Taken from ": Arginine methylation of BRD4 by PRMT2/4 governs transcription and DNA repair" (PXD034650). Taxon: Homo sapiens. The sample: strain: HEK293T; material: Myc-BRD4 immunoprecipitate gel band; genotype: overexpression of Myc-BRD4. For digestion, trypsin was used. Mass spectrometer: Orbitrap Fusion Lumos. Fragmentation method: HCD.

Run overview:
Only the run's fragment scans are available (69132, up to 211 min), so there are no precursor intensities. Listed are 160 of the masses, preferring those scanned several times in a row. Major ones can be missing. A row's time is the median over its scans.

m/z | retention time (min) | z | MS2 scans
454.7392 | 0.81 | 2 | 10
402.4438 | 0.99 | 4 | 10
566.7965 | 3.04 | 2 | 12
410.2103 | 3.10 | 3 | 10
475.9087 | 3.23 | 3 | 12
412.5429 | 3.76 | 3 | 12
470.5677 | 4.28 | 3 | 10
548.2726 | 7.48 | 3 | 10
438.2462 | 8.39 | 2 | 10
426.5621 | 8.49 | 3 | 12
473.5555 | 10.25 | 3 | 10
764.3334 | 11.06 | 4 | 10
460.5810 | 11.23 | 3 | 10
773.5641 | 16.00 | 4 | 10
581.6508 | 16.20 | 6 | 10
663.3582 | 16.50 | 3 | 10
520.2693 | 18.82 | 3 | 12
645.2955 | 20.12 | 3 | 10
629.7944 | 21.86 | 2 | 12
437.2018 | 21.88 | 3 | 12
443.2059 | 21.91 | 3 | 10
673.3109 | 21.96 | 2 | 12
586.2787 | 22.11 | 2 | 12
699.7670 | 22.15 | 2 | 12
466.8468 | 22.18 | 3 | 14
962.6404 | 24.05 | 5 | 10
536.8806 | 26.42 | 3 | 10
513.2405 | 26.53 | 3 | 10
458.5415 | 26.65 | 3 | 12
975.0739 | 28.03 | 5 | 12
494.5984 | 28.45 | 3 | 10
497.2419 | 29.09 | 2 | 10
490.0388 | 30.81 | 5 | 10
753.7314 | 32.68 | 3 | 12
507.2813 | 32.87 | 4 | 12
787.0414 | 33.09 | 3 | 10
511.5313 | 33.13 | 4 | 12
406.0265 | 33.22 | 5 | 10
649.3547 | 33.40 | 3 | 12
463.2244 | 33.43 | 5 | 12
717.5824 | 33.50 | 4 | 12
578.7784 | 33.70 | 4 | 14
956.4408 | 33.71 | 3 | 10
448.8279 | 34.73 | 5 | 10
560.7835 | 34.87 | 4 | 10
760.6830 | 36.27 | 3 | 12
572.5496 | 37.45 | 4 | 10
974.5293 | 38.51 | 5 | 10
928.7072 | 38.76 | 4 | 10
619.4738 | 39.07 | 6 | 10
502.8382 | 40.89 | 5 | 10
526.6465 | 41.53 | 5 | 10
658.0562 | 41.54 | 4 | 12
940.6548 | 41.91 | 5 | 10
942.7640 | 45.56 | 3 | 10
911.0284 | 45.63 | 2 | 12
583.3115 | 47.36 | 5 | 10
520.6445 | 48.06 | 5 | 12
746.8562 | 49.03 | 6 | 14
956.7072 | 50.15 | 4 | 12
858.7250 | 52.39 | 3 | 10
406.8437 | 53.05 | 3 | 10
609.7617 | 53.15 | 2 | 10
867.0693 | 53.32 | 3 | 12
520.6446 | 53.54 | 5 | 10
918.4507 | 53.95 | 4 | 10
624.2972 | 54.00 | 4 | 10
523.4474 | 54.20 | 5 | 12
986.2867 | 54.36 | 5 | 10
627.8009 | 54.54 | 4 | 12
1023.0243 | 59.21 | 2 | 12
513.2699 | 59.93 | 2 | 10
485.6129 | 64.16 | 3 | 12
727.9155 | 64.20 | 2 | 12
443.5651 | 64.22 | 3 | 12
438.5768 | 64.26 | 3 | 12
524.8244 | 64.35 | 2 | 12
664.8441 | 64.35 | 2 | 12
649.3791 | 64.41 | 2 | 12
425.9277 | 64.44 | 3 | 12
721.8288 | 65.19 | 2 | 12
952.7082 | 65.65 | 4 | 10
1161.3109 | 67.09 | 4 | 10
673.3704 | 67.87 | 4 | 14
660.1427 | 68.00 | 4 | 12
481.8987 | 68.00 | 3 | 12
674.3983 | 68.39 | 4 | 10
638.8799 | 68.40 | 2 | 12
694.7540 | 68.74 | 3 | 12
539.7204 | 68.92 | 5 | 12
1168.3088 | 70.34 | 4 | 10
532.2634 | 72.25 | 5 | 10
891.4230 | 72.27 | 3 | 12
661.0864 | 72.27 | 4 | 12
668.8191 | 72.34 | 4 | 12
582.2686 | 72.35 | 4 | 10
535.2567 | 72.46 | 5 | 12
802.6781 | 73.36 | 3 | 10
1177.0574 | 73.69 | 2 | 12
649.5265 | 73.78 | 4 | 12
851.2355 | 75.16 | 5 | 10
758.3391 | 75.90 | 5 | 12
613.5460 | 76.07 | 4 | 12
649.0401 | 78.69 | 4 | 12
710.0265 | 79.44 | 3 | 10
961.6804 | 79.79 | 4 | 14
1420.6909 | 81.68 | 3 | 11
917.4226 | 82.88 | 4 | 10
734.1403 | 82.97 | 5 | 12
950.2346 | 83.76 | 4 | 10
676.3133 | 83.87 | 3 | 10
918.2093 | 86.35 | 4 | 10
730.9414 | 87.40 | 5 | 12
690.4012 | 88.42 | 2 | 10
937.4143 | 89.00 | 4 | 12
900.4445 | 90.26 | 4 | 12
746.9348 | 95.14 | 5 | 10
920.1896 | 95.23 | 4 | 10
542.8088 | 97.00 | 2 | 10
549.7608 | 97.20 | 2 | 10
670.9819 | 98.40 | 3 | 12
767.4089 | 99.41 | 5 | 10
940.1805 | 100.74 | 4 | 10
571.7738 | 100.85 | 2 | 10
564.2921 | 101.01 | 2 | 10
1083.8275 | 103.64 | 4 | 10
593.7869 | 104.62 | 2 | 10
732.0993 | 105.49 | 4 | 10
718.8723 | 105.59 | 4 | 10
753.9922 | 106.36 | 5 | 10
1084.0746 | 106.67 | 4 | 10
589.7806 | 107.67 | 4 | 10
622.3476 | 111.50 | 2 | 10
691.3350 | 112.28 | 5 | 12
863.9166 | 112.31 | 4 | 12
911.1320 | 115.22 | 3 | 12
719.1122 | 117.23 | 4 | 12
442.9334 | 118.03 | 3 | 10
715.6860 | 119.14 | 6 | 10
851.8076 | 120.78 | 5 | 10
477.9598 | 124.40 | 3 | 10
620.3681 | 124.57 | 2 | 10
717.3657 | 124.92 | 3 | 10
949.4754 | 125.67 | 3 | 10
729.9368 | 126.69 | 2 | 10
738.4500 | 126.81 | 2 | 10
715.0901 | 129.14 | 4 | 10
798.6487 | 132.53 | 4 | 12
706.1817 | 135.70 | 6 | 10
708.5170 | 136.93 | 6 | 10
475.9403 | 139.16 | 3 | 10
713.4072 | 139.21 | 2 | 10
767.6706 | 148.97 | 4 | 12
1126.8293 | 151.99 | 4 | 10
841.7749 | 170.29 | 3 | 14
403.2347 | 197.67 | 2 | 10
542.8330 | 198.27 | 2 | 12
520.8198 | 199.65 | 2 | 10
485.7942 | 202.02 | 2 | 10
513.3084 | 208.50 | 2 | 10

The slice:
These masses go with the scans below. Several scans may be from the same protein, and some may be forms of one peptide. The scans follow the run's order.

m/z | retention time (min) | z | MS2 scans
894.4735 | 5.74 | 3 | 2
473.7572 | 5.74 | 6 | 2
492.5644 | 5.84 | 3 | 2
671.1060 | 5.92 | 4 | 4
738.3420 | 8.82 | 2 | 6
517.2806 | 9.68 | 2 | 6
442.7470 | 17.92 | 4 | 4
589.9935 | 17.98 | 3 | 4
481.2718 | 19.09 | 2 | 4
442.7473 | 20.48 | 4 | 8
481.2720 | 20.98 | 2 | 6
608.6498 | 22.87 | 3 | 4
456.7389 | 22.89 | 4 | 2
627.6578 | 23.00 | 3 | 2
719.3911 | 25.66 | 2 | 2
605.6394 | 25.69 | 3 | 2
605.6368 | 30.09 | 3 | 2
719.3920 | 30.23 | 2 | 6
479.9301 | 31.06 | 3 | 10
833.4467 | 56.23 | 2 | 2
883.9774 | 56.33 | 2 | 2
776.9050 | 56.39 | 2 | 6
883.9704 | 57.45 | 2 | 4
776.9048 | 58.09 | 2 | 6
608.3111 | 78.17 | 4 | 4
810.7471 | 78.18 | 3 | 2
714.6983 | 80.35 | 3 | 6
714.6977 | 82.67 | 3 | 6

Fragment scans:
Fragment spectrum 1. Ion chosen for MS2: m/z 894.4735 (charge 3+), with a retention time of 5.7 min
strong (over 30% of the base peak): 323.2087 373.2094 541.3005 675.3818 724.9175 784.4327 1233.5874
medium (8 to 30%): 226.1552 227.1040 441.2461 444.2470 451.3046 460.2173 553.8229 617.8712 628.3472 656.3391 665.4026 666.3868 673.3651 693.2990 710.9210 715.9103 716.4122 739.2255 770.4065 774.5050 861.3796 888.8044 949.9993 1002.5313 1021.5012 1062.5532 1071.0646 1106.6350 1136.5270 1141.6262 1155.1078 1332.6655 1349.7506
Best match: ESSRPVKPPKKDVPDSQQHPAPEK
ID confidence: confident
Protein: Bromodomain-containing protein 4 (BRD4, O60885)
Assignments:
internal-KP 226.1552
internal-PE 227.1040
internal-KPP 323.2087
y3 373.2094
b8^2 441.2461
y4 444.2470
internal-KPPK 451.3046
b4 460.2173
y5 541.3005
b10^2 553.8229
b11^2 617.8712
a6 628.3472
b6 656.3391
internal-PPKKDV 665.4026
b12^2 675.3818
internal-PDSQQH 693.2990
b13-H2O^2 715.9103
b13-H2O^2 M+1 716.4122
b13^2 724.9175
b7 784.4327
prec-NH3^3 888.8044
b18^2 1002.5313
y9 1021.5012
b19-NH3^2 1062.5532
b19^2 1071.0646
b10 1106.6350
y10 1136.5270
b21^2 1155.1078
y11 1233.5874
y12 1332.6655
b12 1349.7506

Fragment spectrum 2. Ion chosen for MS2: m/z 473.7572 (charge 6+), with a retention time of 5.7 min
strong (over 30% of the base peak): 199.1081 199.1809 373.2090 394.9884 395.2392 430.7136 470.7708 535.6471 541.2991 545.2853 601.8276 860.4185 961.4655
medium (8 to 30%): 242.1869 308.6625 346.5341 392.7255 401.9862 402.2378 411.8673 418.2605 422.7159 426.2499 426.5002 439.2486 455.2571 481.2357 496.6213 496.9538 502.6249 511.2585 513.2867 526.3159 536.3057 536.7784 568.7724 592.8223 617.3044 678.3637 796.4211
Best match: RESSRPVKPPKKDVPDSQQHPAPEK
ID confidence: probable
Protein: Bromodomain-containing protein 4 (BRD4, O60885)
Assignments:
b5^2 308.6625
b9^3 346.5341
y3 373.2090
y11^3 411.8673
b8^2 470.7708
b13^3 502.6249
y9^2 511.2585
b14^3 535.6471
y5 541.2991
y10^2 568.7724
y11^2 617.3044
y6 678.3637

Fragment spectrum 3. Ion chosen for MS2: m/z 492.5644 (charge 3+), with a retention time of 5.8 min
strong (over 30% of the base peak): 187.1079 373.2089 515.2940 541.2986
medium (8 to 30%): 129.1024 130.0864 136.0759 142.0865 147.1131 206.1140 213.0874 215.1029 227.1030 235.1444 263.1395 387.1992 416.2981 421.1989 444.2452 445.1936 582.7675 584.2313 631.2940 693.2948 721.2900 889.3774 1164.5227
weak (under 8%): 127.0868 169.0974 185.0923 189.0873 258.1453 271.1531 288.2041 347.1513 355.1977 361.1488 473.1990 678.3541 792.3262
Against scan 1, this peptide measures about 1205.73 Da lighter. Recurring here: scan 1's y3, y4 and y5.
Best match: DVPDS[+27.9949]QQHPAPEK
ID confidence: probable
Protein: Bromodomain-containing protein 4 (BRD4, O60885)
Assignments:
y1-H2O 129.1024
y1-NH3 130.0864
y1 147.1131
internal-PA 169.0974
internal-PD-CO 185.0923
y3^2 187.1079
internal-PD 213.0874
b2 215.1029
internal-PE 227.1030
y2-H2O 258.1453
y5^2 271.1531
y3-H2O 355.1977
y3 373.2089
y11^3 421.1989
y4 444.2452
y5 541.2986
y10^2 582.7675
internal-PDS[+27.9949]QQ 584.2313
y11^2 631.2940
y6 678.3541
internal-PDS[+27.9949]QQH 721.2900
y10 1164.5227

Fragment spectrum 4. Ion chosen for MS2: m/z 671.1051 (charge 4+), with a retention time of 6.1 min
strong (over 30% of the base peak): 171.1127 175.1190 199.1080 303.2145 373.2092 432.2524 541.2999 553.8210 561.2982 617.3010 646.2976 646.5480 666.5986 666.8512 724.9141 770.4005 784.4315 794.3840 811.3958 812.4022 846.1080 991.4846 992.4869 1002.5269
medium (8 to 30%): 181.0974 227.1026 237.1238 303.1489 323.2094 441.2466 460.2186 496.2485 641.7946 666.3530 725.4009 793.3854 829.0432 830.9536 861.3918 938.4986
The same neutral mass as scan 1, in a different charge state and at about the same time. The peaks in common include that scan's b4, b7, b8^2, b10^2, b13^2, b18^2, y3 and y5.
Best match: ESSRPVKPPKKDVPDSQQHPAPEK
ID confidence: probable
Protein: Bromodomain-containing protein 4 (BRD4, O60885)
Assignments:
internal-PE-CO 199.1080
internal-PE 227.1026
internal-KPP 323.2094
y3 373.2092
b8^2 441.2466
b4 460.2186
y5 541.2999
b10^2 553.8210
y11^2 617.3010
prec-H2O^4 666.5986
prec-NH3^4 666.8512
b13^2 724.9141
b21^3 770.4005
b7 784.4315
b15^2 830.9536
b17^2 938.4986
b18^2 1002.5269

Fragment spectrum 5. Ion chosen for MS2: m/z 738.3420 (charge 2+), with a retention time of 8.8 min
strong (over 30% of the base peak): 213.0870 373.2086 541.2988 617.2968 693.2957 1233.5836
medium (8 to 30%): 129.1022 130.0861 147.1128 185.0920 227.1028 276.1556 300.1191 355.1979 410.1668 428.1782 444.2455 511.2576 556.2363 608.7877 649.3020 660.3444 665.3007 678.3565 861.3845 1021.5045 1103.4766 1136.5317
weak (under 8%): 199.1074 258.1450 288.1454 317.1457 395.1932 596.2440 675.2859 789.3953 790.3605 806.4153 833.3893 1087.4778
Same neutral mass as scan 3, at another charge, but 3 min later. A modification may sit on another residue here, which would move the fragments between the two sites. Shared peaks include scan 3's y1, y3, y4, y5 and y6.
Best match: [+27.9949]-DVPDSQQHPAPEK
ID confidence: probable
Protein: Bromodomain-containing protein 4 (BRD4, O60885)
Assignments:
y1-H2O 129.1022
y1-NH3 130.0861
y1 147.1128
internal-PD-CO 185.0920
internal-PE-CO 199.1074
internal-PD 213.0870
internal-PE 227.1028
y2-H2O 258.1450
y2 276.1556
internal-PDS 300.1191
y3-H2O 355.1979
y3 373.2086
internal-PAPE 395.1932
internal-PDSQ 428.1782
y4 444.2455
y9^2 511.2576
y5 541.2988
internal-PDSQQ 556.2363
y11-NH3^2 608.7877
y11^2 617.2968
y6-H2O 660.3444
y6 678.3565
internal-PDSQQH 693.2957
y7-NH3 789.3953
y7 806.4153
y9 1021.5045
b10 1103.4766
y10 1136.5317
y11 1233.5836

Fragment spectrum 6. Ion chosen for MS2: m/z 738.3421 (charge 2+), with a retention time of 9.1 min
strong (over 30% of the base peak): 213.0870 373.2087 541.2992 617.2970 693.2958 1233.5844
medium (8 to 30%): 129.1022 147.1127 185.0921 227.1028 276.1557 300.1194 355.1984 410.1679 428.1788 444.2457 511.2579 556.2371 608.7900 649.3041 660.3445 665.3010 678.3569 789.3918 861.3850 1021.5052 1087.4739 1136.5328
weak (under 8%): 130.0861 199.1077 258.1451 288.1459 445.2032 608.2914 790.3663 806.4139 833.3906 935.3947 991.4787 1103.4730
The same precursor as scan 5 and at about the same time. The peaks in common include scan 5's y5, y6, y7, y9, y9^2, y10, y11 and y11^2.
Best match: [+27.9949]-DVPDSQQHPAPEK
ID confidence: probable
Protein: Bromodomain-containing protein 4 (BRD4, O60885)
Assignments:
y1-H2O 129.1022
y1-NH3 130.0861
y1 147.1127
internal-PD-CO 185.0921
internal-PE-CO 199.1077
internal-PD 213.0870
internal-PE 227.1028
y2-H2O 258.1451
y2 276.1557
internal-PDS 300.1194
y3-H2O 355.1984
y3 373.2087
internal-PDSQ 428.1788
y4 444.2457
y9^2 511.2579
y5 541.2992
internal-PDSQQ 556.2371
y11-H2O^2 608.2914
y11-NH3^2 608.7900
y11^2 617.2970
y6-H2O 660.3445
y6 678.3569
internal-PDSQQH 693.2958
y7-NH3 789.3918
y7 806.4139
b8 935.3947
y9 1021.5052
b10 1103.4730
y10 1136.5328
y11 1233.5844

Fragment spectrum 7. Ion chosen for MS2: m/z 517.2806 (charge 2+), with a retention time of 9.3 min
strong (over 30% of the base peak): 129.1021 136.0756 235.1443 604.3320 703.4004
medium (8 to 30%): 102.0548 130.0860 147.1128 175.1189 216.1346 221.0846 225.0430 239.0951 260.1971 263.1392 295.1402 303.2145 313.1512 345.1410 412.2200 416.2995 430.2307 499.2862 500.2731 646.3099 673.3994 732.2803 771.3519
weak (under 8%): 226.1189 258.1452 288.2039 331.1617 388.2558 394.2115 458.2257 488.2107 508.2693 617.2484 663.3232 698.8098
Best match: [+27.9949]-SSKVSEQLK
ID confidence: likely
Other possibilities: SS[+27.9949]KVSEQLK (unlikely); S[+27.9949]SKVSEQLK (unlikely)
The fragments leave the site open.
Protein: Bromodomain-containing protein 4 (BRD4, O60885)
Assignments, assuming the first:
immonium E 102.0548
y1-H2O 129.1021
y1-NH3 130.0860
y1 147.1128
internal-SK 216.1346
y2 260.1971
b3-H2O 313.1512
b3 331.1617
internal-SEQ 345.1410
y3 388.2558
b4-H2O 412.2200
b4 430.2307
internal-SEQL 458.2257
y4-H2O 499.2862
y4-NH3 500.2731
y5 604.3320
b6 646.3099
y6 703.4004

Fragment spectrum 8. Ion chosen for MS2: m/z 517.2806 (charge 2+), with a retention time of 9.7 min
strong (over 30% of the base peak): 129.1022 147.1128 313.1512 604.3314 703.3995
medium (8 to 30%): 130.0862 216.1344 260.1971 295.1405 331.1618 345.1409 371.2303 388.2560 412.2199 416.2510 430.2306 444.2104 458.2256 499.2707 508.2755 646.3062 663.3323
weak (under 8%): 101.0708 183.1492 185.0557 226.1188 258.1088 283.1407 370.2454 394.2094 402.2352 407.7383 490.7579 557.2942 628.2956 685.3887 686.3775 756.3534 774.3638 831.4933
Best match: [+27.9949]-SSKVSEQLK
ID confidence: probable
Protein: Bromodomain-containing protein 4 (BRD4, O60885)
Assignments:
immonium Q 101.0708
y1-H2O 129.1022
y1-NH3 130.0862
y1 147.1128
b2-H2O 185.0557
internal-SK 216.1344
internal-EQ 258.1088
y2 260.1971
b3-H2O 313.1512
b3 331.1618
internal-SEQ 345.1409
y3-H2O 370.2454
y3-NH3 371.2303
y3 388.2560
a4 402.2352
y7-NH3^2 407.7383
b4-H2O 412.2199
y7^2 416.2510
b4 430.2306
internal-VSEQ 444.2104
internal-SEQL 458.2256
prec-H2O^2 508.2755
y5 604.3314
b6-H2O 628.2956
b6 646.3062
y6-H2O 685.3887
y6-NH3 686.3775
y6 703.3995
b7-H2O 756.3534
b7 774.3638
y7 831.4933

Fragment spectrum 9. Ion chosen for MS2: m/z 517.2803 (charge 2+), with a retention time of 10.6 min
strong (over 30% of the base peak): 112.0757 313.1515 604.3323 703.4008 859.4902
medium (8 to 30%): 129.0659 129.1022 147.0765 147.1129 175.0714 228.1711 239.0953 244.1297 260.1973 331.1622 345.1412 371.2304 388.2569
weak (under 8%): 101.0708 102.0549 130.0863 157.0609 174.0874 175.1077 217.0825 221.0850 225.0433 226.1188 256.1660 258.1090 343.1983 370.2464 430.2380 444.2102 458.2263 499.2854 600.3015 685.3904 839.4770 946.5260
Same precursor as scan 8. A modification may sit on another residue here, which would move the fragments between the two sites. The peaks in common include that scan's b3, y1, y2, y3, y5 and y6.
Best match: SSK[+27.9949]VSEQLK
ID confidence: probable
Protein: Bromodomain-containing protein 4 (BRD4, O60885)
Assignments:
immonium Q 101.0708
immonium E 102.0549
y1-H2O 129.1022
y1-NH3 130.0863
a2 147.0765
y1 147.1129
b2-H2O 157.0609
b2 175.0714
internal-SE 217.0825
internal-SK[+27.9949]-H2O 226.1188
internal-K[+27.9949]V-CO 228.1711
internal-SK[+27.9949] 244.1297
internal-K[+27.9949]V 256.1660
internal-EQ 258.1090
y2 260.1973
b3-H2O 313.1515
b3 331.1622
y6-H2O^2 343.1983
internal-SEQ 345.1412
y3-H2O 370.2464
y3-NH3 371.2304
y3 388.2569
internal-VSEQ 444.2102
internal-SEQL 458.2263
y4-H2O 499.2854
y5 604.3323
y6-H2O 685.3904
y6 703.4008
y7 859.4902
y8 946.5260

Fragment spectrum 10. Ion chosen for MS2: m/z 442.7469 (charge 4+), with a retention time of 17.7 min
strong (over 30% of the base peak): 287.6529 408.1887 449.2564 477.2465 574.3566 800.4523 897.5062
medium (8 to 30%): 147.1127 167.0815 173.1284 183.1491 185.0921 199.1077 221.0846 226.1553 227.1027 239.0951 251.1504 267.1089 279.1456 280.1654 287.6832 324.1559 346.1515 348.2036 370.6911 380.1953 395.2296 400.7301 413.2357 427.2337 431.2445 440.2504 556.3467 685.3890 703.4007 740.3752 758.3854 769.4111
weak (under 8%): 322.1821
Best match: PIHEPPSLPPEPKTTK
ID confidence: confident
Protein: Bromodomain-containing protein 4 (BRD4, O60885)
Assignments:
y1 147.1127
internal-PS-H2O 167.0815
a2 183.1491
internal-PS 185.0921
internal-EP-CO 199.1077
internal-PK 226.1553
internal-EP 227.1027
internal-IH 251.1504
internal-HE 267.1089
b5^2 287.6529
y5^2 287.6832
internal-EPP 324.1559
b3 348.2036
b7-H2O^2 370.6911
internal-IHE 380.1953
internal-PPSL 395.2296
y7^2 400.7301
b8-H2O^2 427.2337
y12^3 431.2445
y8-H2O^2 440.2504
y8^2 449.2564
b4 477.2465
y5-H2O 556.3467
y5 574.3566
y6-H2O 685.3890
y6 703.4007
b7-H2O 740.3752
b7 758.3854
y7 800.4523
y8 897.5062

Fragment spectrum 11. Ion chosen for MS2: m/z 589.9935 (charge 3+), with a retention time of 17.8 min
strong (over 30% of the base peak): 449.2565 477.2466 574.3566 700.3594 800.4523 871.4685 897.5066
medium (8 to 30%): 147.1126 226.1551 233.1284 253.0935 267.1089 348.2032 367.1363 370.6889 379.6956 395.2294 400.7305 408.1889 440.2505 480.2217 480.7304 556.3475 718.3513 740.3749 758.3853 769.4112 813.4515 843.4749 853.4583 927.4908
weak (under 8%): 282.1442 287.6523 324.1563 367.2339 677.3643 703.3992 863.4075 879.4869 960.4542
The same neutral mass as scan 10, in a different charge state and at about the same time. Recurring here: scan 10's b7, y1, y5, y6, y7, y7^2, y8 and y8^2.
Best match: PIHEPPSLPPEPKTTK
ID confidence: confident
Protein: Bromodomain-containing protein 4 (BRD4, O60885)
Assignments:
y1 147.1126
internal-PK 226.1551
internal-HE 267.1089
internal-PPS 282.1442
b5^2 287.6523
internal-EPP 324.1563
b3 348.2032
b7-H2O^2 370.6889
b7^2 379.6956
internal-PPSL 395.2294
y7^2 400.7305
y8-H2O^2 440.2505
y8^2 449.2565
b4 477.2466
y5-H2O 556.3475
y5 574.3566
y6 703.3992
b7-H2O 740.3749
b7 758.3853
y7 800.4523
a8 843.4749
b8-H2O 853.4583
b8 871.4685
y8-H2O 879.4869
y8 897.5066

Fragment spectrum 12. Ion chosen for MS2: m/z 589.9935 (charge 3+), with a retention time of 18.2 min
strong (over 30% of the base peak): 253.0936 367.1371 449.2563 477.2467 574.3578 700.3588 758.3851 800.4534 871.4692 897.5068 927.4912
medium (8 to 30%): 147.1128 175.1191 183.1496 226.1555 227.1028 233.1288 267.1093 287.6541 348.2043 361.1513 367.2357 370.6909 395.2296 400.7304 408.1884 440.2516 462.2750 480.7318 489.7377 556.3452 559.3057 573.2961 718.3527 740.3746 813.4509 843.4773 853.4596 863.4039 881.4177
Same precursor as scan 11 and at about the same time. Shared peaks include scan 11's b7, b8, y1, y5, y7, y7^2, y8 and y8^2.
Best match: PIHEPPSLPPEPKTTK
ID confidence: confident
Protein: Bromodomain-containing protein 4 (BRD4, O60885)
Assignments:
y1 147.1128
a2 183.1496
internal-PK 226.1555
internal-EP 227.1028
internal-HE 267.1093
b5^2 287.6541
b3 348.2043
b7-H2O^2 370.6909
internal-PPSL 395.2296
y7^2 400.7304
y8-H2O^2 440.2516
y8^2 449.2563
b4 477.2467
y5-H2O 556.3452
y5 574.3578
b7-H2O 740.3746
b7 758.3851
y7 800.4534
a8 843.4773
b8-H2O 853.4596
b8 871.4692
y8 897.5068

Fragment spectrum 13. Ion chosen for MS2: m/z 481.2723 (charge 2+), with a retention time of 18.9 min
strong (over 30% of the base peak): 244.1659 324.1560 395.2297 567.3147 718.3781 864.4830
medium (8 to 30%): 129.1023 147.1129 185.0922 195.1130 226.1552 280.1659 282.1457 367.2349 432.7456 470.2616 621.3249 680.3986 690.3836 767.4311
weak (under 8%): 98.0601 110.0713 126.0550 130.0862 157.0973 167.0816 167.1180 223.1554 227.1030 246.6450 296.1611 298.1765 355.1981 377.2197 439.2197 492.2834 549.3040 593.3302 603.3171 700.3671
Best match: PPSLPPEPK
ID confidence: confident
Protein: Bromodomain-containing protein 4 (BRD4, O60885)
Assignments:
y1-H2O 129.1023
y1-NH3 130.0862
y1 147.1129
internal-PS-CO 157.0973
internal-PS-H2O 167.0816
a2 167.1180
internal-PS 185.0922
b2 195.1130
y2-H2O 226.1552
internal-PE 227.1030
y2 244.1659
internal-PSL-H2O 280.1659
b3 282.1457
internal-PSL 298.1765
internal-PPE 324.1560
y3-H2O 355.1981
a4 367.2349
b4-H2O 377.2197
b4 395.2297
y8^2 432.7456
y4 470.2616
b5 492.2834
y5-H2O 549.3040
y5 567.3147
internal-PSLPPE 621.3249
y6 680.3986
a7 690.3836
b7-H2O 700.3671
b7 718.3781
y7 767.4311
y8 864.4830

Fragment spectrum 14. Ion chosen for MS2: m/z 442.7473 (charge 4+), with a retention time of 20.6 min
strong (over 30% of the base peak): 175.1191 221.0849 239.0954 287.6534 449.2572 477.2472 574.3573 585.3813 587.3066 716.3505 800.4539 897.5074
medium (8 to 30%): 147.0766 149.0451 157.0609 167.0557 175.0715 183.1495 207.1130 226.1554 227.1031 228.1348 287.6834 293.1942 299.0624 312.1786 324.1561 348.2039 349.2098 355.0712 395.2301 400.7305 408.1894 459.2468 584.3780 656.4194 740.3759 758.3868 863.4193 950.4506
The same neutral mass as scan 11, at another charge, but 3 min later. Shared peaks include that scan's b4, b5^2, b7, y5, y7, y7^2, y8 and y8^2.
Best match: PIHEPPSLPPEPKTTK
ID confidence: confident
Protein: Bromodomain-containing protein 4 (BRD4, O60885)
Assignments:
a2 183.1495
b5^2 287.6534
y5^2 287.6834
internal-EPP 324.1561
b3 348.2039
y3 349.2098
internal-PPSL 395.2301
y7^2 400.7305
y8^2 449.2572
b4 477.2472
y5 574.3573
b7-H2O 740.3759
b7 758.3868
y7 800.4539
y8 897.5074

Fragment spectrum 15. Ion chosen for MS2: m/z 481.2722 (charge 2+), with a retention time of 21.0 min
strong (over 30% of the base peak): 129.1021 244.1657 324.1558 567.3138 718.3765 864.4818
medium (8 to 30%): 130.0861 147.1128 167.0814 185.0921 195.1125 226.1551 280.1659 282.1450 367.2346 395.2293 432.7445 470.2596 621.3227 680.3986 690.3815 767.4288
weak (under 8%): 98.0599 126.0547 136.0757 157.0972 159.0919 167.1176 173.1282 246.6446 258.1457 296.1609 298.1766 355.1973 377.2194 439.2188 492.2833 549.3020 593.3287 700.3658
Same precursor as scan 13, but 2 min later. The peaks in common include that scan's y1, y2, y4, y5, y6, y7, y8 and y8^2.
Best match: PPSLPPEPK
ID confidence: confident
Protein: Bromodomain-containing protein 4 (BRD4, O60885)
Assignments:
y1-H2O 129.1021
y1-NH3 130.0861
y1 147.1128
internal-PS-CO 157.0972
internal-PS-H2O 167.0814
a2 167.1176
internal-PS 185.0921
b2 195.1125
y2-H2O 226.1551
y2 244.1657
internal-PSL-H2O 280.1659
b3 282.1450
internal-PSL 298.1766
internal-PPE 324.1558
y3-H2O 355.1973
a4 367.2346
b4-H2O 377.2194
b4 395.2293
y8^2 432.7445
y4 470.2596
b5 492.2833
y5-H2O 549.3020
y5 567.3138
internal-PSLPPE 621.3227
y6 680.3986
a7 690.3815
b7-H2O 700.3658
b7 718.3765
y7 767.4288
y8 864.4818

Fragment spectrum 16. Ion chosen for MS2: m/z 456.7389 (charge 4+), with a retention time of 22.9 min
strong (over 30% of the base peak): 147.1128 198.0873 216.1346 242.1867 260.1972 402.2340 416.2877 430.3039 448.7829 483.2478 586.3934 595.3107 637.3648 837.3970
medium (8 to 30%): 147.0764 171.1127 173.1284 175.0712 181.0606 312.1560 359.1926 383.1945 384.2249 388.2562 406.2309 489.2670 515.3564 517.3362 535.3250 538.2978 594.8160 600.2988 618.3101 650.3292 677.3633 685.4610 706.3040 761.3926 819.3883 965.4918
Relative to scan 9, this peptide measures about 790.38 Da heavier. The peaks in common include scan 9's b2, y1 and y2.
Best match: SSKVSEQLKC[+57.0215]C[+57.0215]SGILK
ID confidence: confident
Protein: Bromodomain-containing protein 4 (BRD4, O60885)
Assignments:
a2 147.0764
y1 147.1128
internal-GI 171.1127
b2 175.0712
internal-SK 216.1346
y2-H2O 242.1867
y2 260.1972
b10^3 383.1945
b4-H2O 384.2249
b4 402.2340
y4 430.3039
y8^2 483.2478
b5 489.2670
y5 517.3362
y10-H2O^2 594.8160
y10-NH3^2 595.3107
b6-H2O 600.2988
b6 618.3101
y6 677.3633
y13^2 761.3926
y7-H2O 819.3883
y7 837.3970
y8 965.4918

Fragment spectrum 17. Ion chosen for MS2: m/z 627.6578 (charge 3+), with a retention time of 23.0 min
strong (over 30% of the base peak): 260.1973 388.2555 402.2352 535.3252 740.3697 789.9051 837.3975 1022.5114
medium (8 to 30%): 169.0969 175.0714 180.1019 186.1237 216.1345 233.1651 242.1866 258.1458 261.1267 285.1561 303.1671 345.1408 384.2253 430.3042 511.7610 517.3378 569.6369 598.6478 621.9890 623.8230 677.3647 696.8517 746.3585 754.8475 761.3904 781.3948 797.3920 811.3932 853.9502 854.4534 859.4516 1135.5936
Compared with scan 16, this peptide measures about 57.03 Da heavier. The peaks in common include that scan's b2, b4, y2, y4, y5, y6 and y7. Moved by the same mass, divided by the ion's charge: scan 16's y8 to 1022.5114, y8^2 to 511.7610, y13^2 to 789.9051.
Best match: SSKVSEQLK[+57.0215]C[+57.0215]C[+57.0215]SGILK
ID confidence: probable
Protein: Bromodomain-containing protein 4 (BRD4, O60885)
Assignments:
b2 175.0714
internal-SK 216.1345
y2-H2O 242.1866
internal-SGI 258.1458
y2 260.1973
b3-H2O 285.1561
b3 303.1671
internal-SEQ 345.1408
b4-H2O 384.2253
b4 402.2352
y4 430.3042
y8^2 511.7610
y5 517.3378
y14^3 569.6369
y15^3 598.6478
prec-NH3^3 621.9890
y10-NH3^2 623.8230
y6 677.3647
y11^2 696.8517
y12^2 740.3697
b13^2 754.8475
y13-NH3^2 781.3948
y13^2 789.9051
b14^2 811.3932
y7 837.3975
y14^2 853.9502
y14^2 M+1 854.4534
b8 859.4516
y8 1022.5114
y9 1135.5936

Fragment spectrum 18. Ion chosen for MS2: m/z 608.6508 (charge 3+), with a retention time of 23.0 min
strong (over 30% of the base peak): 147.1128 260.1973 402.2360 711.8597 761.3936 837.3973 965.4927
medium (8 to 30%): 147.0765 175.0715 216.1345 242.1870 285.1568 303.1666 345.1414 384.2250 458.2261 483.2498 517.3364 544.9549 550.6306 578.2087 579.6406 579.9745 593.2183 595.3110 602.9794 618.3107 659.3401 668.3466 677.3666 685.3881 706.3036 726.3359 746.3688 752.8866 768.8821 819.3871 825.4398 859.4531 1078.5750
Same neutral mass as scan 16, in a different charge state and at about the same time. Shared peaks include that scan's y1, y2, y5, y6, y7, y8, y8^2 and y13^2.
Best match: SSKVSEQLKC[+57.0215]C[+57.0215]SGILK
ID confidence: confident
Protein: Bromodomain-containing protein 4 (BRD4, O60885)
Assignments:
a2 147.0765
y1 147.1128
b2 175.0715
internal-SK 216.1345
y2-H2O 242.1870
y2 260.1973
b3-H2O 285.1568
b3 303.1666
internal-SEQ 345.1414
b4-H2O 384.2250
b4 402.2360
internal-SEQL 458.2261
y8^2 483.2498
y5 517.3364
y14^3 550.6306
y15^3 579.6406
y15^3 M+1 579.9745
y10-NH3^2 595.3110
prec-NH3^3 602.9794
b6 618.3107
y11-H2O^2 659.3401
y11^2 668.3466
y6 677.3666
y12^2 711.8597
b13^2 726.3359
b7 746.3688
y13-NH3^2 752.8866
y13^2 761.3936
y7-H2O 819.3871
y14^2 825.4398
y7 837.3973
b8 859.4531
y8 965.4927
y9 1078.5750

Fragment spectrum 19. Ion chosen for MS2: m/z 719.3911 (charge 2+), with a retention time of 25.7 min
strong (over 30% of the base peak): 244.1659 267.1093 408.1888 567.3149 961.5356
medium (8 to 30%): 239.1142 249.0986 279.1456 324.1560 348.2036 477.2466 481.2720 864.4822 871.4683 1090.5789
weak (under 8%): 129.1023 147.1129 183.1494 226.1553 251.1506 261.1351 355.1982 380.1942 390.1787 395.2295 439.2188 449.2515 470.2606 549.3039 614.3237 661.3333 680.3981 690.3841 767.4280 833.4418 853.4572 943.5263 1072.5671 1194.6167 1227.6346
Relative to scan 10, this peptide measures about 330.19 Da lighter. The peaks in common include scan 10's b3, b4 and y1. Moved by the same mass: that scan's y5 to 244.1659 (y2 here), y7 to 470.2606 (y4 here), y8 to 567.3149 (y5 here).
Best match: PIHEPPSLPPEPK
ID confidence: confident
Protein: Bromodomain-containing protein 4 (BRD4, O60885)
Assignments:
y1-H2O 129.1023
y1 147.1129
a2 183.1494
y2-H2O 226.1553
internal-HE-CO 239.1142
y2 244.1659
internal-HE-H2O 249.0986
internal-IH 251.1506
internal-HE 267.1093
internal-EPP 324.1560
b3 348.2036
y3-H2O 355.1982
internal-IHE 380.1942
internal-PPSL 395.2295
a4 449.2515
y4 470.2606
b4 477.2466
y9^2 481.2720
y5-H2O 549.3039
y5 567.3149
y11^2 614.3237
y6 680.3981
y7 767.4280
b8-H2O 853.4572
y8 864.4822
b8 871.4683
y9-H2O 943.5263
y9 961.5356
y10-H2O 1072.5671
y10 1090.5789
b11 1194.6167
y11 1227.6346

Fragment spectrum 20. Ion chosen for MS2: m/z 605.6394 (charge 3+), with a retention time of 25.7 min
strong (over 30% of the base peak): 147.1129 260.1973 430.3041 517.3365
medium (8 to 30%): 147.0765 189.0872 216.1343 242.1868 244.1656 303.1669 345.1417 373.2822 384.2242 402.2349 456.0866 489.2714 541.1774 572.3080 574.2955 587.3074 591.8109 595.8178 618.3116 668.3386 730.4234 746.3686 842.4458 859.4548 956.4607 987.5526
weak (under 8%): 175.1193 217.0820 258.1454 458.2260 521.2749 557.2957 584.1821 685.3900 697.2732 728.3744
Compared with scan 16, this peptide measures about 9.03 Da lighter. The peaks in common include scan 16's b4, b5, b6, y1, y2, y4 and y5. Moved by the same mass: that scan's y6 to 668.3386, y8 to 956.4607.
Best match: SSKVSEQLKC[+57.0215]C[+47.9847]SGILK
ID confidence: probable
Protein: Bromodomain-containing protein 4 (BRD4, O60885)
Assignments:
a2 147.0765
y1 147.1129
internal-SE-CO 189.0872
internal-SK 216.1343
internal-SE 217.0820
y2-H2O 242.1868
internal-SGI 258.1454
y2 260.1973
b3 303.1669
internal-SEQ 345.1417
y3 373.2822
b4-H2O 384.2242
b4 402.2349
y4 430.3041
internal-C[+57.0215]C[+47.9847]SG 456.0866
internal-SEQL 458.2260
b5 489.2714
y5 517.3365
b10^2 574.2955
b6 618.3116
y6 668.3386
b7 746.3686
b8 859.4548
y8 956.4607
b9 987.5526

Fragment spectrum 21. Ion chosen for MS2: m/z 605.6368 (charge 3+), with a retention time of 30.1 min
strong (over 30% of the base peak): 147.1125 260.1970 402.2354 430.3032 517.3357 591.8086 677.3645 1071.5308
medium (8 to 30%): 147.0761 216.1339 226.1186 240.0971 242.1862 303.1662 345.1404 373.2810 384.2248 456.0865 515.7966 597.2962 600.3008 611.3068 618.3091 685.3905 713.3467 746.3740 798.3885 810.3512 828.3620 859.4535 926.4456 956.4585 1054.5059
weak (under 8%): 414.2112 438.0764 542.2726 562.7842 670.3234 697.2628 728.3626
Same precursor as scan 20, but 4 min later. A modification may sit on another residue here, which would move the fragments between the two sites. Shared peaks include that scan's b7, b8, y1, y2, y3, y4, y5 and y8.
Best match: SSKVSEQLKC[+47.9847]C[+57.0215]SGILK
ID confidence: probable
Protein: Bromodomain-containing protein 4 (BRD4, O60885)
Assignments:
a2 147.0761
y1 147.1125
internal-SK 216.1339
y2-H2O 242.1862
y2 260.1970
b3 303.1662
internal-SEQ 345.1404
y3 373.2810
b4-H2O 384.2248
b4 402.2354
y4 430.3032
internal-C[+47.9847]C[+57.0215]SG 456.0865
y5 517.3357
b6-H2O 600.3008
b6 618.3091
y6 677.3645
b7-H2O 728.3626
b7 746.3740
y7-H2O 810.3512
y7 828.3620
b8 859.4535
y8 956.4585

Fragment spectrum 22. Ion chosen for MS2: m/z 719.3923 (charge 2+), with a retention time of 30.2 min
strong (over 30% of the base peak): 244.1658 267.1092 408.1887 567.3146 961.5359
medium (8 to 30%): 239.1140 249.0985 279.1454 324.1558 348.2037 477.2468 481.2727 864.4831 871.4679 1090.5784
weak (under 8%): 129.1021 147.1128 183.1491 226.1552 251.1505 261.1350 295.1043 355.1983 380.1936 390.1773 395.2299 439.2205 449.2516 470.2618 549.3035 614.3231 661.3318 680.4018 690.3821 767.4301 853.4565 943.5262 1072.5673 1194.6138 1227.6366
The same precursor as scan 19, but 5 min later. Recurring here: scan 19's y6, y7, y8, y9, y9^2, y10, y11 and y11^2.
Best match: PIHEPPSLPPEPK
ID confidence: confident
Protein: Bromodomain-containing protein 4 (BRD4, O60885)
Assignments:
y1-H2O 129.1021
y1 147.1128
a2 183.1491
y2-H2O 226.1552
internal-HE-CO 239.1140
y2 244.1658
internal-HE-H2O 249.0985
internal-IH 251.1505
internal-HE 267.1092
internal-EPP 324.1558
b3 348.2037
y3-H2O 355.1983
internal-IHE 380.1936
internal-PPSL 395.2299
a4 449.2516
y4 470.2618
b4 477.2468
y9^2 481.2727
y5-H2O 549.3035
y5 567.3146
y11^2 614.3231
y6 680.4018
y7 767.4301
b8-H2O 853.4565
y8 864.4831
b8 871.4679
y9-H2O 943.5262
y9 961.5359
y10-H2O 1072.5673
y10 1090.5784
b11 1194.6138
y11 1227.6366

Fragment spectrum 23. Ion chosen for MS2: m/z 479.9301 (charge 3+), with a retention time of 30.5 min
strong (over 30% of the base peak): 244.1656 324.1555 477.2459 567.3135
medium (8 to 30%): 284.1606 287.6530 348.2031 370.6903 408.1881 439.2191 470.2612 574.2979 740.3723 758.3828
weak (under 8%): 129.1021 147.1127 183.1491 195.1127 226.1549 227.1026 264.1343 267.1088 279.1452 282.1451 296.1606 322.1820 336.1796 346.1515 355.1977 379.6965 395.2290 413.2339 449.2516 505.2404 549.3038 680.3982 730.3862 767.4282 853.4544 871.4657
The same neutral mass as scan 19, at another charge, but 5 min later. The peaks in common include scan 19's b4, b8, y1, y2, y4, y5, y6 and y7.
Best match: PIHEPPSLPPEPK
ID confidence: confident
Protein: Bromodomain-containing protein 4 (BRD4, O60885)
Assignments:
y1-H2O 129.1021
y1 147.1127
a2 183.1491
internal-PP 195.1127
y2-H2O 226.1549
internal-EP 227.1026
y2 244.1656
internal-PPS-H2O 264.1343
internal-HE 267.1088
internal-PPS 282.1451
y5^2 284.1606
b5^2 287.6530
internal-EPP 324.1555
b6^2 336.1796
b3 348.2031
y3-H2O 355.1977
b7-H2O^2 370.6903
b7^2 379.6965
internal-PPSL 395.2290
a4 449.2516
y4 470.2612
b4 477.2459
y5-H2O 549.3038
y5 567.3135
b5 574.2979
y6 680.3982
a7 730.3862
b7-H2O 740.3723
b7 758.3828
y7 767.4282
b8-H2O 853.4544
b8 871.4657

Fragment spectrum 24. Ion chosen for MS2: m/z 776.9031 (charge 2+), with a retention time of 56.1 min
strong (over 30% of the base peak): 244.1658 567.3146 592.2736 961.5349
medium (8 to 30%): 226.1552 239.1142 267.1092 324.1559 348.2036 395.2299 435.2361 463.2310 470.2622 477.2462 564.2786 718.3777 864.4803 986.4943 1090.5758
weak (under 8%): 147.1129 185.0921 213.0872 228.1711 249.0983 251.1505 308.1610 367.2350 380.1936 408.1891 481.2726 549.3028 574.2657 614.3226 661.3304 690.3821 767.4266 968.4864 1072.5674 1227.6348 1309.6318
Against scan 22, the neutral mass is about 115.02 Da heavier. The peaks in common include that scan's y5, y7, y8, y9, y9^2, y10, y11 and y11^2. Moved by the same mass: scan 22's b3 to 463.2310 (b4 here), b4 to 592.2736 (b5 here), b8 to 986.4943 (b9 here), b11 to 1309.6318 (b12 here).
Best match: DPIHEPPSLPPEPK
ID confidence: confident
Protein: Bromodomain-containing protein 4 (BRD4, O60885)
Assignments:
y1 147.1129
a2 185.0921
b2 213.0872
y2-H2O 226.1552
internal-HE-CO 239.1142
y2 244.1658
internal-HE-H2O 249.0983
internal-IH 251.1505
internal-HE 267.1092
b3-H2O 308.1610
internal-EPP 324.1559
internal-PIH 348.2036
internal-IHE 380.1936
internal-PPSL 395.2299
a4 435.2361
b4 463.2310
y4 470.2622
internal-PIHE 477.2462
y9^2 481.2726
y5-H2O 549.3028
a5 564.2786
y5 567.3146
b5-H2O 574.2657
b5 592.2736
y11^2 614.3226
y7 767.4266
y8 864.4803
y9 961.5349
b9-H2O 968.4864
b9 986.4943
y10-H2O 1072.5674
y10 1090.5758
y11 1227.6348
b12 1309.6318

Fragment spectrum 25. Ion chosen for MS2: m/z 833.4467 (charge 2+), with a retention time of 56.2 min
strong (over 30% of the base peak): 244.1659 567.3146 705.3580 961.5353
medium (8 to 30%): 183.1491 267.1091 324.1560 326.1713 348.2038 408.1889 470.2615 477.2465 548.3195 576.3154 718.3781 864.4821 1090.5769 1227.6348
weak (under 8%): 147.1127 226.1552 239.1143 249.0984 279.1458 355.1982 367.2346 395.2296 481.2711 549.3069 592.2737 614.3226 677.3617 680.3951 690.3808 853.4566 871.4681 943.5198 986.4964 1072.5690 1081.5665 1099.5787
Against scan 24, the neutral mass is about 113.09 Da heavier. Shared peaks include scan 24's y4, y5, y8, y9, y9^2, y10, y11 and y11^2. Moved by the same mass: scan 24's b2 to 326.1713 (b3 here), b4 to 576.3154 (b5 here), b5 to 705.3580 (b6 here), b9 to 1099.5787 (b10 here).
Best match: IDPIHEPPSLPPEPK
ID confidence: confident
Protein: Bromodomain-containing protein 4 (BRD4, O60885)
Assignments:
y1 147.1127
y2-H2O 226.1552
internal-HE-CO 239.1143
y2 244.1659
internal-HE-H2O 249.0984
internal-HE 267.1091
internal-EPP 324.1560
b3 326.1713
internal-PIH 348.2038
y3-H2O 355.1982
internal-PPSL 395.2296
y4 470.2615
internal-PIHE 477.2465
y9^2 481.2711
a5 548.3195
y5-H2O 549.3069
y5 567.3146
b5 576.3154
y11^2 614.3226
a6 677.3617
y6 680.3951
b6 705.3580
y8 864.4821
y9-H2O 943.5198
y9 961.5353
b9 986.4964
y10-H2O 1072.5690
b10-H2O 1081.5665
y10 1090.5769
b10 1099.5787
y11 1227.6348

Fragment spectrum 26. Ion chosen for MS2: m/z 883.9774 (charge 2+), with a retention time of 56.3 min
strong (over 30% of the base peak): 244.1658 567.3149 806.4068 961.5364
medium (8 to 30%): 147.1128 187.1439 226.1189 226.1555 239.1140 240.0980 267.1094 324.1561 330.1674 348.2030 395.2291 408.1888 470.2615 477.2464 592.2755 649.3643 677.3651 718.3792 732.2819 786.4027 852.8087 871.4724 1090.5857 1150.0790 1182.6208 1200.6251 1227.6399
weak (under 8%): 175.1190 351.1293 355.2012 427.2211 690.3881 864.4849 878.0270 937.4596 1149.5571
Compared with scan 25, this peptide measures about 101.06 Da heavier. Recurring here: that scan's y1, y2, y4, y5, y8, y9, y10 and y11. Moved by the same mass: that scan's b5 to 677.3651 (b6 here), b6 to 806.4068 (b7 here), b10 to 1200.6251 (b11 here).
Best match: TIDPIHEPPSLPPEPK
ID confidence: probable
Protein: Bromodomain-containing protein 4 (BRD4, O60885)
Assignments:
y1 147.1128
a2 187.1439
y2-H2O 226.1555
internal-HE-CO 239.1140
y2 244.1658
internal-HE 267.1094
internal-EPP 324.1561
b3 330.1674
internal-PIH 348.2030
y3-H2O 355.2012
internal-PPSL 395.2291
b4 427.2211
y4 470.2615
internal-PIHE 477.2464
y5 567.3149
a6 649.3643
b6 677.3651
b7 806.4068
y8 864.4849
y9 961.5364
y10 1090.5857
b11-H2O 1182.6208
b11 1200.6251
y11 1227.6399

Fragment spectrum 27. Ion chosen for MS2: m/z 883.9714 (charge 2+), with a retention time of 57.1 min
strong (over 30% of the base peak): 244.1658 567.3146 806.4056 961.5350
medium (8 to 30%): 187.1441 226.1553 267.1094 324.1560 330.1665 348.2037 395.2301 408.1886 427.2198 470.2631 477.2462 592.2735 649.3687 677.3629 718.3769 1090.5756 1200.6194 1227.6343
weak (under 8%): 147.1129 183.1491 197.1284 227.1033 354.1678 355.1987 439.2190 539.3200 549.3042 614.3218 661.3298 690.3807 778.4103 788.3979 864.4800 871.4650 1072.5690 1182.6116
Same precursor as scan 26. Recurring here: scan 26's y1, y2, y4, y5, y8, y9, y10 and y11.
Best match: TIDPIHEPPSLPPEPK
ID confidence: confident
Protein: Bromodomain-containing protein 4 (BRD4, O60885)
Assignments:
y1 147.1129
a2 187.1441
b2-H2O 197.1284
y2-H2O 226.1553
internal-EP 227.1033
y2 244.1658
internal-HE 267.1094
internal-EPP 324.1560
b3 330.1665
internal-PIH 348.2037
y3-H2O 355.1987
internal-PPSL 395.2301
b4 427.2198
y4 470.2631
internal-PIHE 477.2462
y5-H2O 549.3042
y5 567.3146
y11^2 614.3218
a6 649.3687
b6 677.3629
a7 778.4103
b7-H2O 788.3979
b7 806.4056
y8 864.4800
y9 961.5350
y10-H2O 1072.5690
y10 1090.5756
b11-H2O 1182.6116
b11 1200.6194
y11 1227.6343

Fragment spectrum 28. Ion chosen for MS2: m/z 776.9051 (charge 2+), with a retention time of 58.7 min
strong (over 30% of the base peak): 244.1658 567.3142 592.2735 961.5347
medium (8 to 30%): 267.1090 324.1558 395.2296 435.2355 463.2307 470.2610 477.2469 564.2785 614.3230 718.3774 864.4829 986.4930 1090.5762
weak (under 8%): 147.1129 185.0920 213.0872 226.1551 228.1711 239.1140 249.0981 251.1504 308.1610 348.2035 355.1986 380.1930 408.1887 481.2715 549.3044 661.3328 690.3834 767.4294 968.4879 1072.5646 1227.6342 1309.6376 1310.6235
The same precursor as scan 24, but 3 min later. Shared peaks include scan 24's y5, y7, y8, y9, y9^2, y10, y11 and y11^2.
Best match: DPIHEPPSLPPEPK
ID confidence: confident
Protein: Bromodomain-containing protein 4 (BRD4, O60885)
Assignments:
y1 147.1129
a2 185.0920
b2 213.0872
y2-H2O 226.1551
internal-HE-CO 239.1140
y2 244.1658
internal-HE-H2O 249.0981
internal-IH 251.1504
internal-HE 267.1090
b3-H2O 308.1610
internal-EPP 324.1558
internal-PIH 348.2035
y3-H2O 355.1986
internal-IHE 380.1930
internal-PPSL 395.2296
a4 435.2355
b4 463.2307
y4 470.2610
internal-PIHE 477.2469
y9^2 481.2715
y5-H2O 549.3044
a5 564.2785
y5 567.3142
b5 592.2735
y11^2 614.3230
y7 767.4294
y8 864.4829
y9 961.5347
b9-H2O 968.4879
b9 986.4930
y10-H2O 1072.5646
y10 1090.5762
y11 1227.6342
b12 1309.6376

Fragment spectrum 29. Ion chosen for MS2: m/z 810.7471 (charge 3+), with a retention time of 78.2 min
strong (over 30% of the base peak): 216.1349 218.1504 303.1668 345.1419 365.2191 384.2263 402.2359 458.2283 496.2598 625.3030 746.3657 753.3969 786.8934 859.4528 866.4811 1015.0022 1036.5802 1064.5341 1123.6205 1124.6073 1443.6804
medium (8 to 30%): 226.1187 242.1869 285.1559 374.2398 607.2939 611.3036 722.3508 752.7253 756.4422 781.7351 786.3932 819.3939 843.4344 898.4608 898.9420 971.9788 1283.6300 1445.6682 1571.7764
Relative to scan 17, this peptide measures about 549.27 Da heavier. Shared peaks include scan 17's b3, b4 and b8. Shifted by that mass, divided by the ion's charge: scan 17's y8 to 1571.7764 (y13 here), y8^2 to 786.3932 (y13^2 here), y12^2 to 1015.0022 (y17^2 here), y13^2 to 1064.5341 (y18^2 here), y14^3 to 752.7253 (y19^3 here).
Best match: SSKVSEQLKC[+57.0215]C[+57.0215]SGILKEMFAK
ID confidence: confident
Protein: Bromodomain-containing protein 4 (BRD4, O60885)
Assignments:
internal-SK 216.1349
y2 218.1504
internal-LK 242.1869
b3-H2O 285.1559
b3 303.1668
internal-SEQ 345.1419
y3 365.2191
a4 374.2398
b4-H2O 384.2263
b4 402.2359
internal-SEQL 458.2283
y4 496.2598
y5-H2O 607.2939
y5 625.3030
y12^2 722.3508
b7 746.3657
y19^3 752.7253
y6 753.3969
y20^3 781.7351
y13^2 786.3932
y13^2 M+1 786.8934
b8 859.4528
y7 866.4811
y17^2 1015.0022
y9 1036.5802
y18^2 1064.5341
y10 1123.6205
y12 1443.6804
y13 1571.7764

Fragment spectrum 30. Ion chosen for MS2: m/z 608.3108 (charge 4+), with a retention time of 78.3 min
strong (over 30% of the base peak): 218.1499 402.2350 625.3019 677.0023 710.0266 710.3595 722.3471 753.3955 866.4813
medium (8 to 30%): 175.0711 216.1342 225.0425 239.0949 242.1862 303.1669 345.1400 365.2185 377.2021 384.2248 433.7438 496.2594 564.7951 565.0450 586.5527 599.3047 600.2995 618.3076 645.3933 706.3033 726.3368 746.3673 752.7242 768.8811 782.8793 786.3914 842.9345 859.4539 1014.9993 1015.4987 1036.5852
Same neutral mass as scan 29, at another charge and at about the same time. Recurring here: that scan's y5, y6, y7, y9, y12^2, y13^2, y17^2 and y19^3.
Best match: SSKVSEQLKC[+57.0215]C[+57.0215]SGILKEMFAK
ID confidence: confident
Protein: Bromodomain-containing protein 4 (BRD4, O60885)
Assignments:
b2 175.0711
internal-SK 216.1342
y2 218.1499
internal-LK 242.1862
b3 303.1669
internal-SEQ 345.1400
y3 365.2185
y6^2 377.2021
b4-H2O 384.2248
b4 402.2350
y7^2 433.7438
y4 496.2594
y19^4 564.7951
y19^4 M+1 565.0450
y20^4 586.5527
b6-H2O 600.2995
b6 618.3076
y5 625.3019
y17^3 677.0023
y18^3 710.0266
y18^3 M+1 710.3595
y12^2 722.3471
b13^2 726.3368
b7 746.3673
y19^3 752.7242
y6 753.3955
b14^2 782.8793
y13^2 786.3914
y14^2 842.9345
b8 859.4539
y7 866.4813
y17^2 1014.9993
y17^2 M+1 1015.4987
y9 1036.5852

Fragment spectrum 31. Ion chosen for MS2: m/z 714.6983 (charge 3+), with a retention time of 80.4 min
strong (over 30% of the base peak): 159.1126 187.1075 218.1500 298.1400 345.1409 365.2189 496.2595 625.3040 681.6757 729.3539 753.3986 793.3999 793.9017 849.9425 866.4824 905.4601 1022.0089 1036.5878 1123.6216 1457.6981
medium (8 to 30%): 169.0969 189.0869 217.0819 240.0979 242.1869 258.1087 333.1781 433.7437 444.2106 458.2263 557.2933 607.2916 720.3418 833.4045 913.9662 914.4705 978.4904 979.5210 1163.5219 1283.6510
Against scan 30, the neutral mass is about 288.14 Da lighter. Recurring here: scan 30's y2, y3, y4, y5, y6, y7, y7^2 and y9.
Best match: VSEQLK[+14.0157]C[+57.0215]C[+57.0215]SGILKEMFAK
ID confidence: confident
Protein: Bromodomain-containing protein 4 (BRD4, O60885)
Assignments:
a2 159.1126
b2-H2O 169.0969
b2 187.1075
internal-SE-CO 189.0869
internal-SE 217.0819
y2 218.1500
internal-EQ-H2O 240.0979
internal-LK 242.1869
internal-EQ 258.1087
b3-H2O 298.1400
internal-SEQ 345.1409
y3 365.2189
y7^2 433.7437
b4 444.2106
internal-SEQL 458.2263
y4 496.2595
b5 557.2933
y5-H2O 607.2916
y5 625.3040
y17^3 681.6757
y6 753.3986
y13^2 793.3999
y13^2 M+1 793.9017
y14^2 849.9425
y7 866.4824
y15-NH3^2 905.4601
y15^2 913.9662
y15^2 M+1 914.4705
y16^2 978.4904
y17^2 1022.0089
y9 1036.5878
y10 1123.6216
b10 1163.5219
y11 1283.6510

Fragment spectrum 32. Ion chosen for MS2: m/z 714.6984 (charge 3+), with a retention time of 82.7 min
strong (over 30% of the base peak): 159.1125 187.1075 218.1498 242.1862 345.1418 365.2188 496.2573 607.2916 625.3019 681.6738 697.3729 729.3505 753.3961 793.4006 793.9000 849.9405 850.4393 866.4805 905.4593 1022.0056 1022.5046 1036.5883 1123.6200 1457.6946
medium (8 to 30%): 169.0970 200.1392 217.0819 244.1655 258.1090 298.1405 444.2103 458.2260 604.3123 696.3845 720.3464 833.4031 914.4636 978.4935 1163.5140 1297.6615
Same precursor as scan 31, but 2 min later. Shared peaks include that scan's y7, y9, y10, y13^2, y14^2, y16^2, y17^2 and y17^3.
Best match: VSEQLK[+14.0157]C[+57.0215]C[+57.0215]SGILKEMFAK
ID confidence: confident
Protein: Bromodomain-containing protein 4 (BRD4, O60885)
Assignments:
a2 159.1125
b2-H2O 169.0970
b2 187.1075
y2-H2O 200.1392
internal-SE 217.0819
y2 218.1498
internal-LK 242.1862
internal-EQ 258.1090
b3-H2O 298.1405
internal-SEQ 345.1418
y3 365.2188
b4 444.2103
internal-SEQL 458.2260
y4 496.2573
y5-H2O 607.2916
y5 625.3019
y17^3 681.6738
y6 753.3961
y13^2 793.4006
y13^2 M+1 793.9000
y14^2 849.9405
y14^2 M+1 850.4393
y7 866.4805
y15-NH3^2 905.4593
y16^2 978.4935
y17^2 1022.0056
y17^2 M+1 1022.5046
y9 1036.5883
y10 1123.6200
b10 1163.5140

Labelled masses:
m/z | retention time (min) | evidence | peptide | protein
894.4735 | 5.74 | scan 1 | ESSRPVKPPKKDVPDSQQHPAPEK | BRD4
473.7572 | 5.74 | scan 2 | RESSRPVKPPKKDVPDSQQHPAPEK | BRD4
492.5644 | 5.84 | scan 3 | DVPDS[+27.9949]QQHPAPEK | BRD4
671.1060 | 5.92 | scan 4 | ESSRPVKPPKKDVPDSQQHPAPEK | BRD4
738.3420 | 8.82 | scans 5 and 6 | [+27.9949]-DVPDSQQHPAPEK | BRD4
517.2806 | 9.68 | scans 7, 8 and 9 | SSK[+27.9949]VSEQLK | BRD4
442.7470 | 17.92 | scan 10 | PIHEPPSLPPEPKTTK | BRD4
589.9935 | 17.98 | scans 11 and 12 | PIHEPPSLPPEPKTTK | BRD4
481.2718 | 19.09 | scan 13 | PPSLPPEPK | BRD4
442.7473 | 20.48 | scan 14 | PIHEPPSLPPEPKTTK | BRD4
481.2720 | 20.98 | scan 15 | PPSLPPEPK | BRD4
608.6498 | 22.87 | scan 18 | SSKVSEQLKC[+57.0215]C[+57.0215]SGILK | BRD4
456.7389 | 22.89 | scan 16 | SSKVSEQLKC[+57.0215]C[+57.0215]SGILK | BRD4
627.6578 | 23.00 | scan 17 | SSKVSEQLK[+57.0215]C[+57.0215]C[+57.0215]SGILK | BRD4
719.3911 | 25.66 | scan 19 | PIHEPPSLPPEPK | BRD4
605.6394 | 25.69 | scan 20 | SSKVSEQLKC[+57.0215]C[+47.9847]SGILK | BRD4
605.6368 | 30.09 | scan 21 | SSKVSEQLKC[+47.9847]C[+57.0215]SGILK | BRD4
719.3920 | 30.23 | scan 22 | PIHEPPSLPPEPK | BRD4
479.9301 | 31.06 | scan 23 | PIHEPPSLPPEPK | BRD4
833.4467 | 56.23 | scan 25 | IDPIHEPPSLPPEPK | BRD4
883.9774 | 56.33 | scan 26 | TIDPIHEPPSLPPEPK | BRD4
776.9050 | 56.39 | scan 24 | DPIHEPPSLPPEPK | BRD4
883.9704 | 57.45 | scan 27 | TIDPIHEPPSLPPEPK | BRD4
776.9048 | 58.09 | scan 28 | DPIHEPPSLPPEPK | BRD4
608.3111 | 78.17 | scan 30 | SSKVSEQLKC[+57.0215]C[+57.0215]SGILKEMFAK | BRD4
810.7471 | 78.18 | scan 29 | SSKVSEQLKC[+57.0215]C[+57.0215]SGILKEMFAK | BRD4
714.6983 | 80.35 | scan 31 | VSEQLK[+14.0157]C[+57.0215]C[+57.0215]SGILKEMFAK | BRD4
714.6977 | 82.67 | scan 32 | VSEQLK[+14.0157]C[+57.0215]C[+57.0215]SGILKEMFAK | BRD4

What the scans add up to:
- Scans 1, 2, 3, 4, 5, 6, 7, 8, 9, 10, 11, 12, 13, 14, 15, 16, 17, 18, 19, 20, 21, 22, 23, 24, 25, 26, 27, 28, 29, 30, 31 and 32: 13 peptides of Bromodomain-containing protein 4 (BRD4, O60885). These scans cover residues 299-317 and 322-367 of its 1362 residues.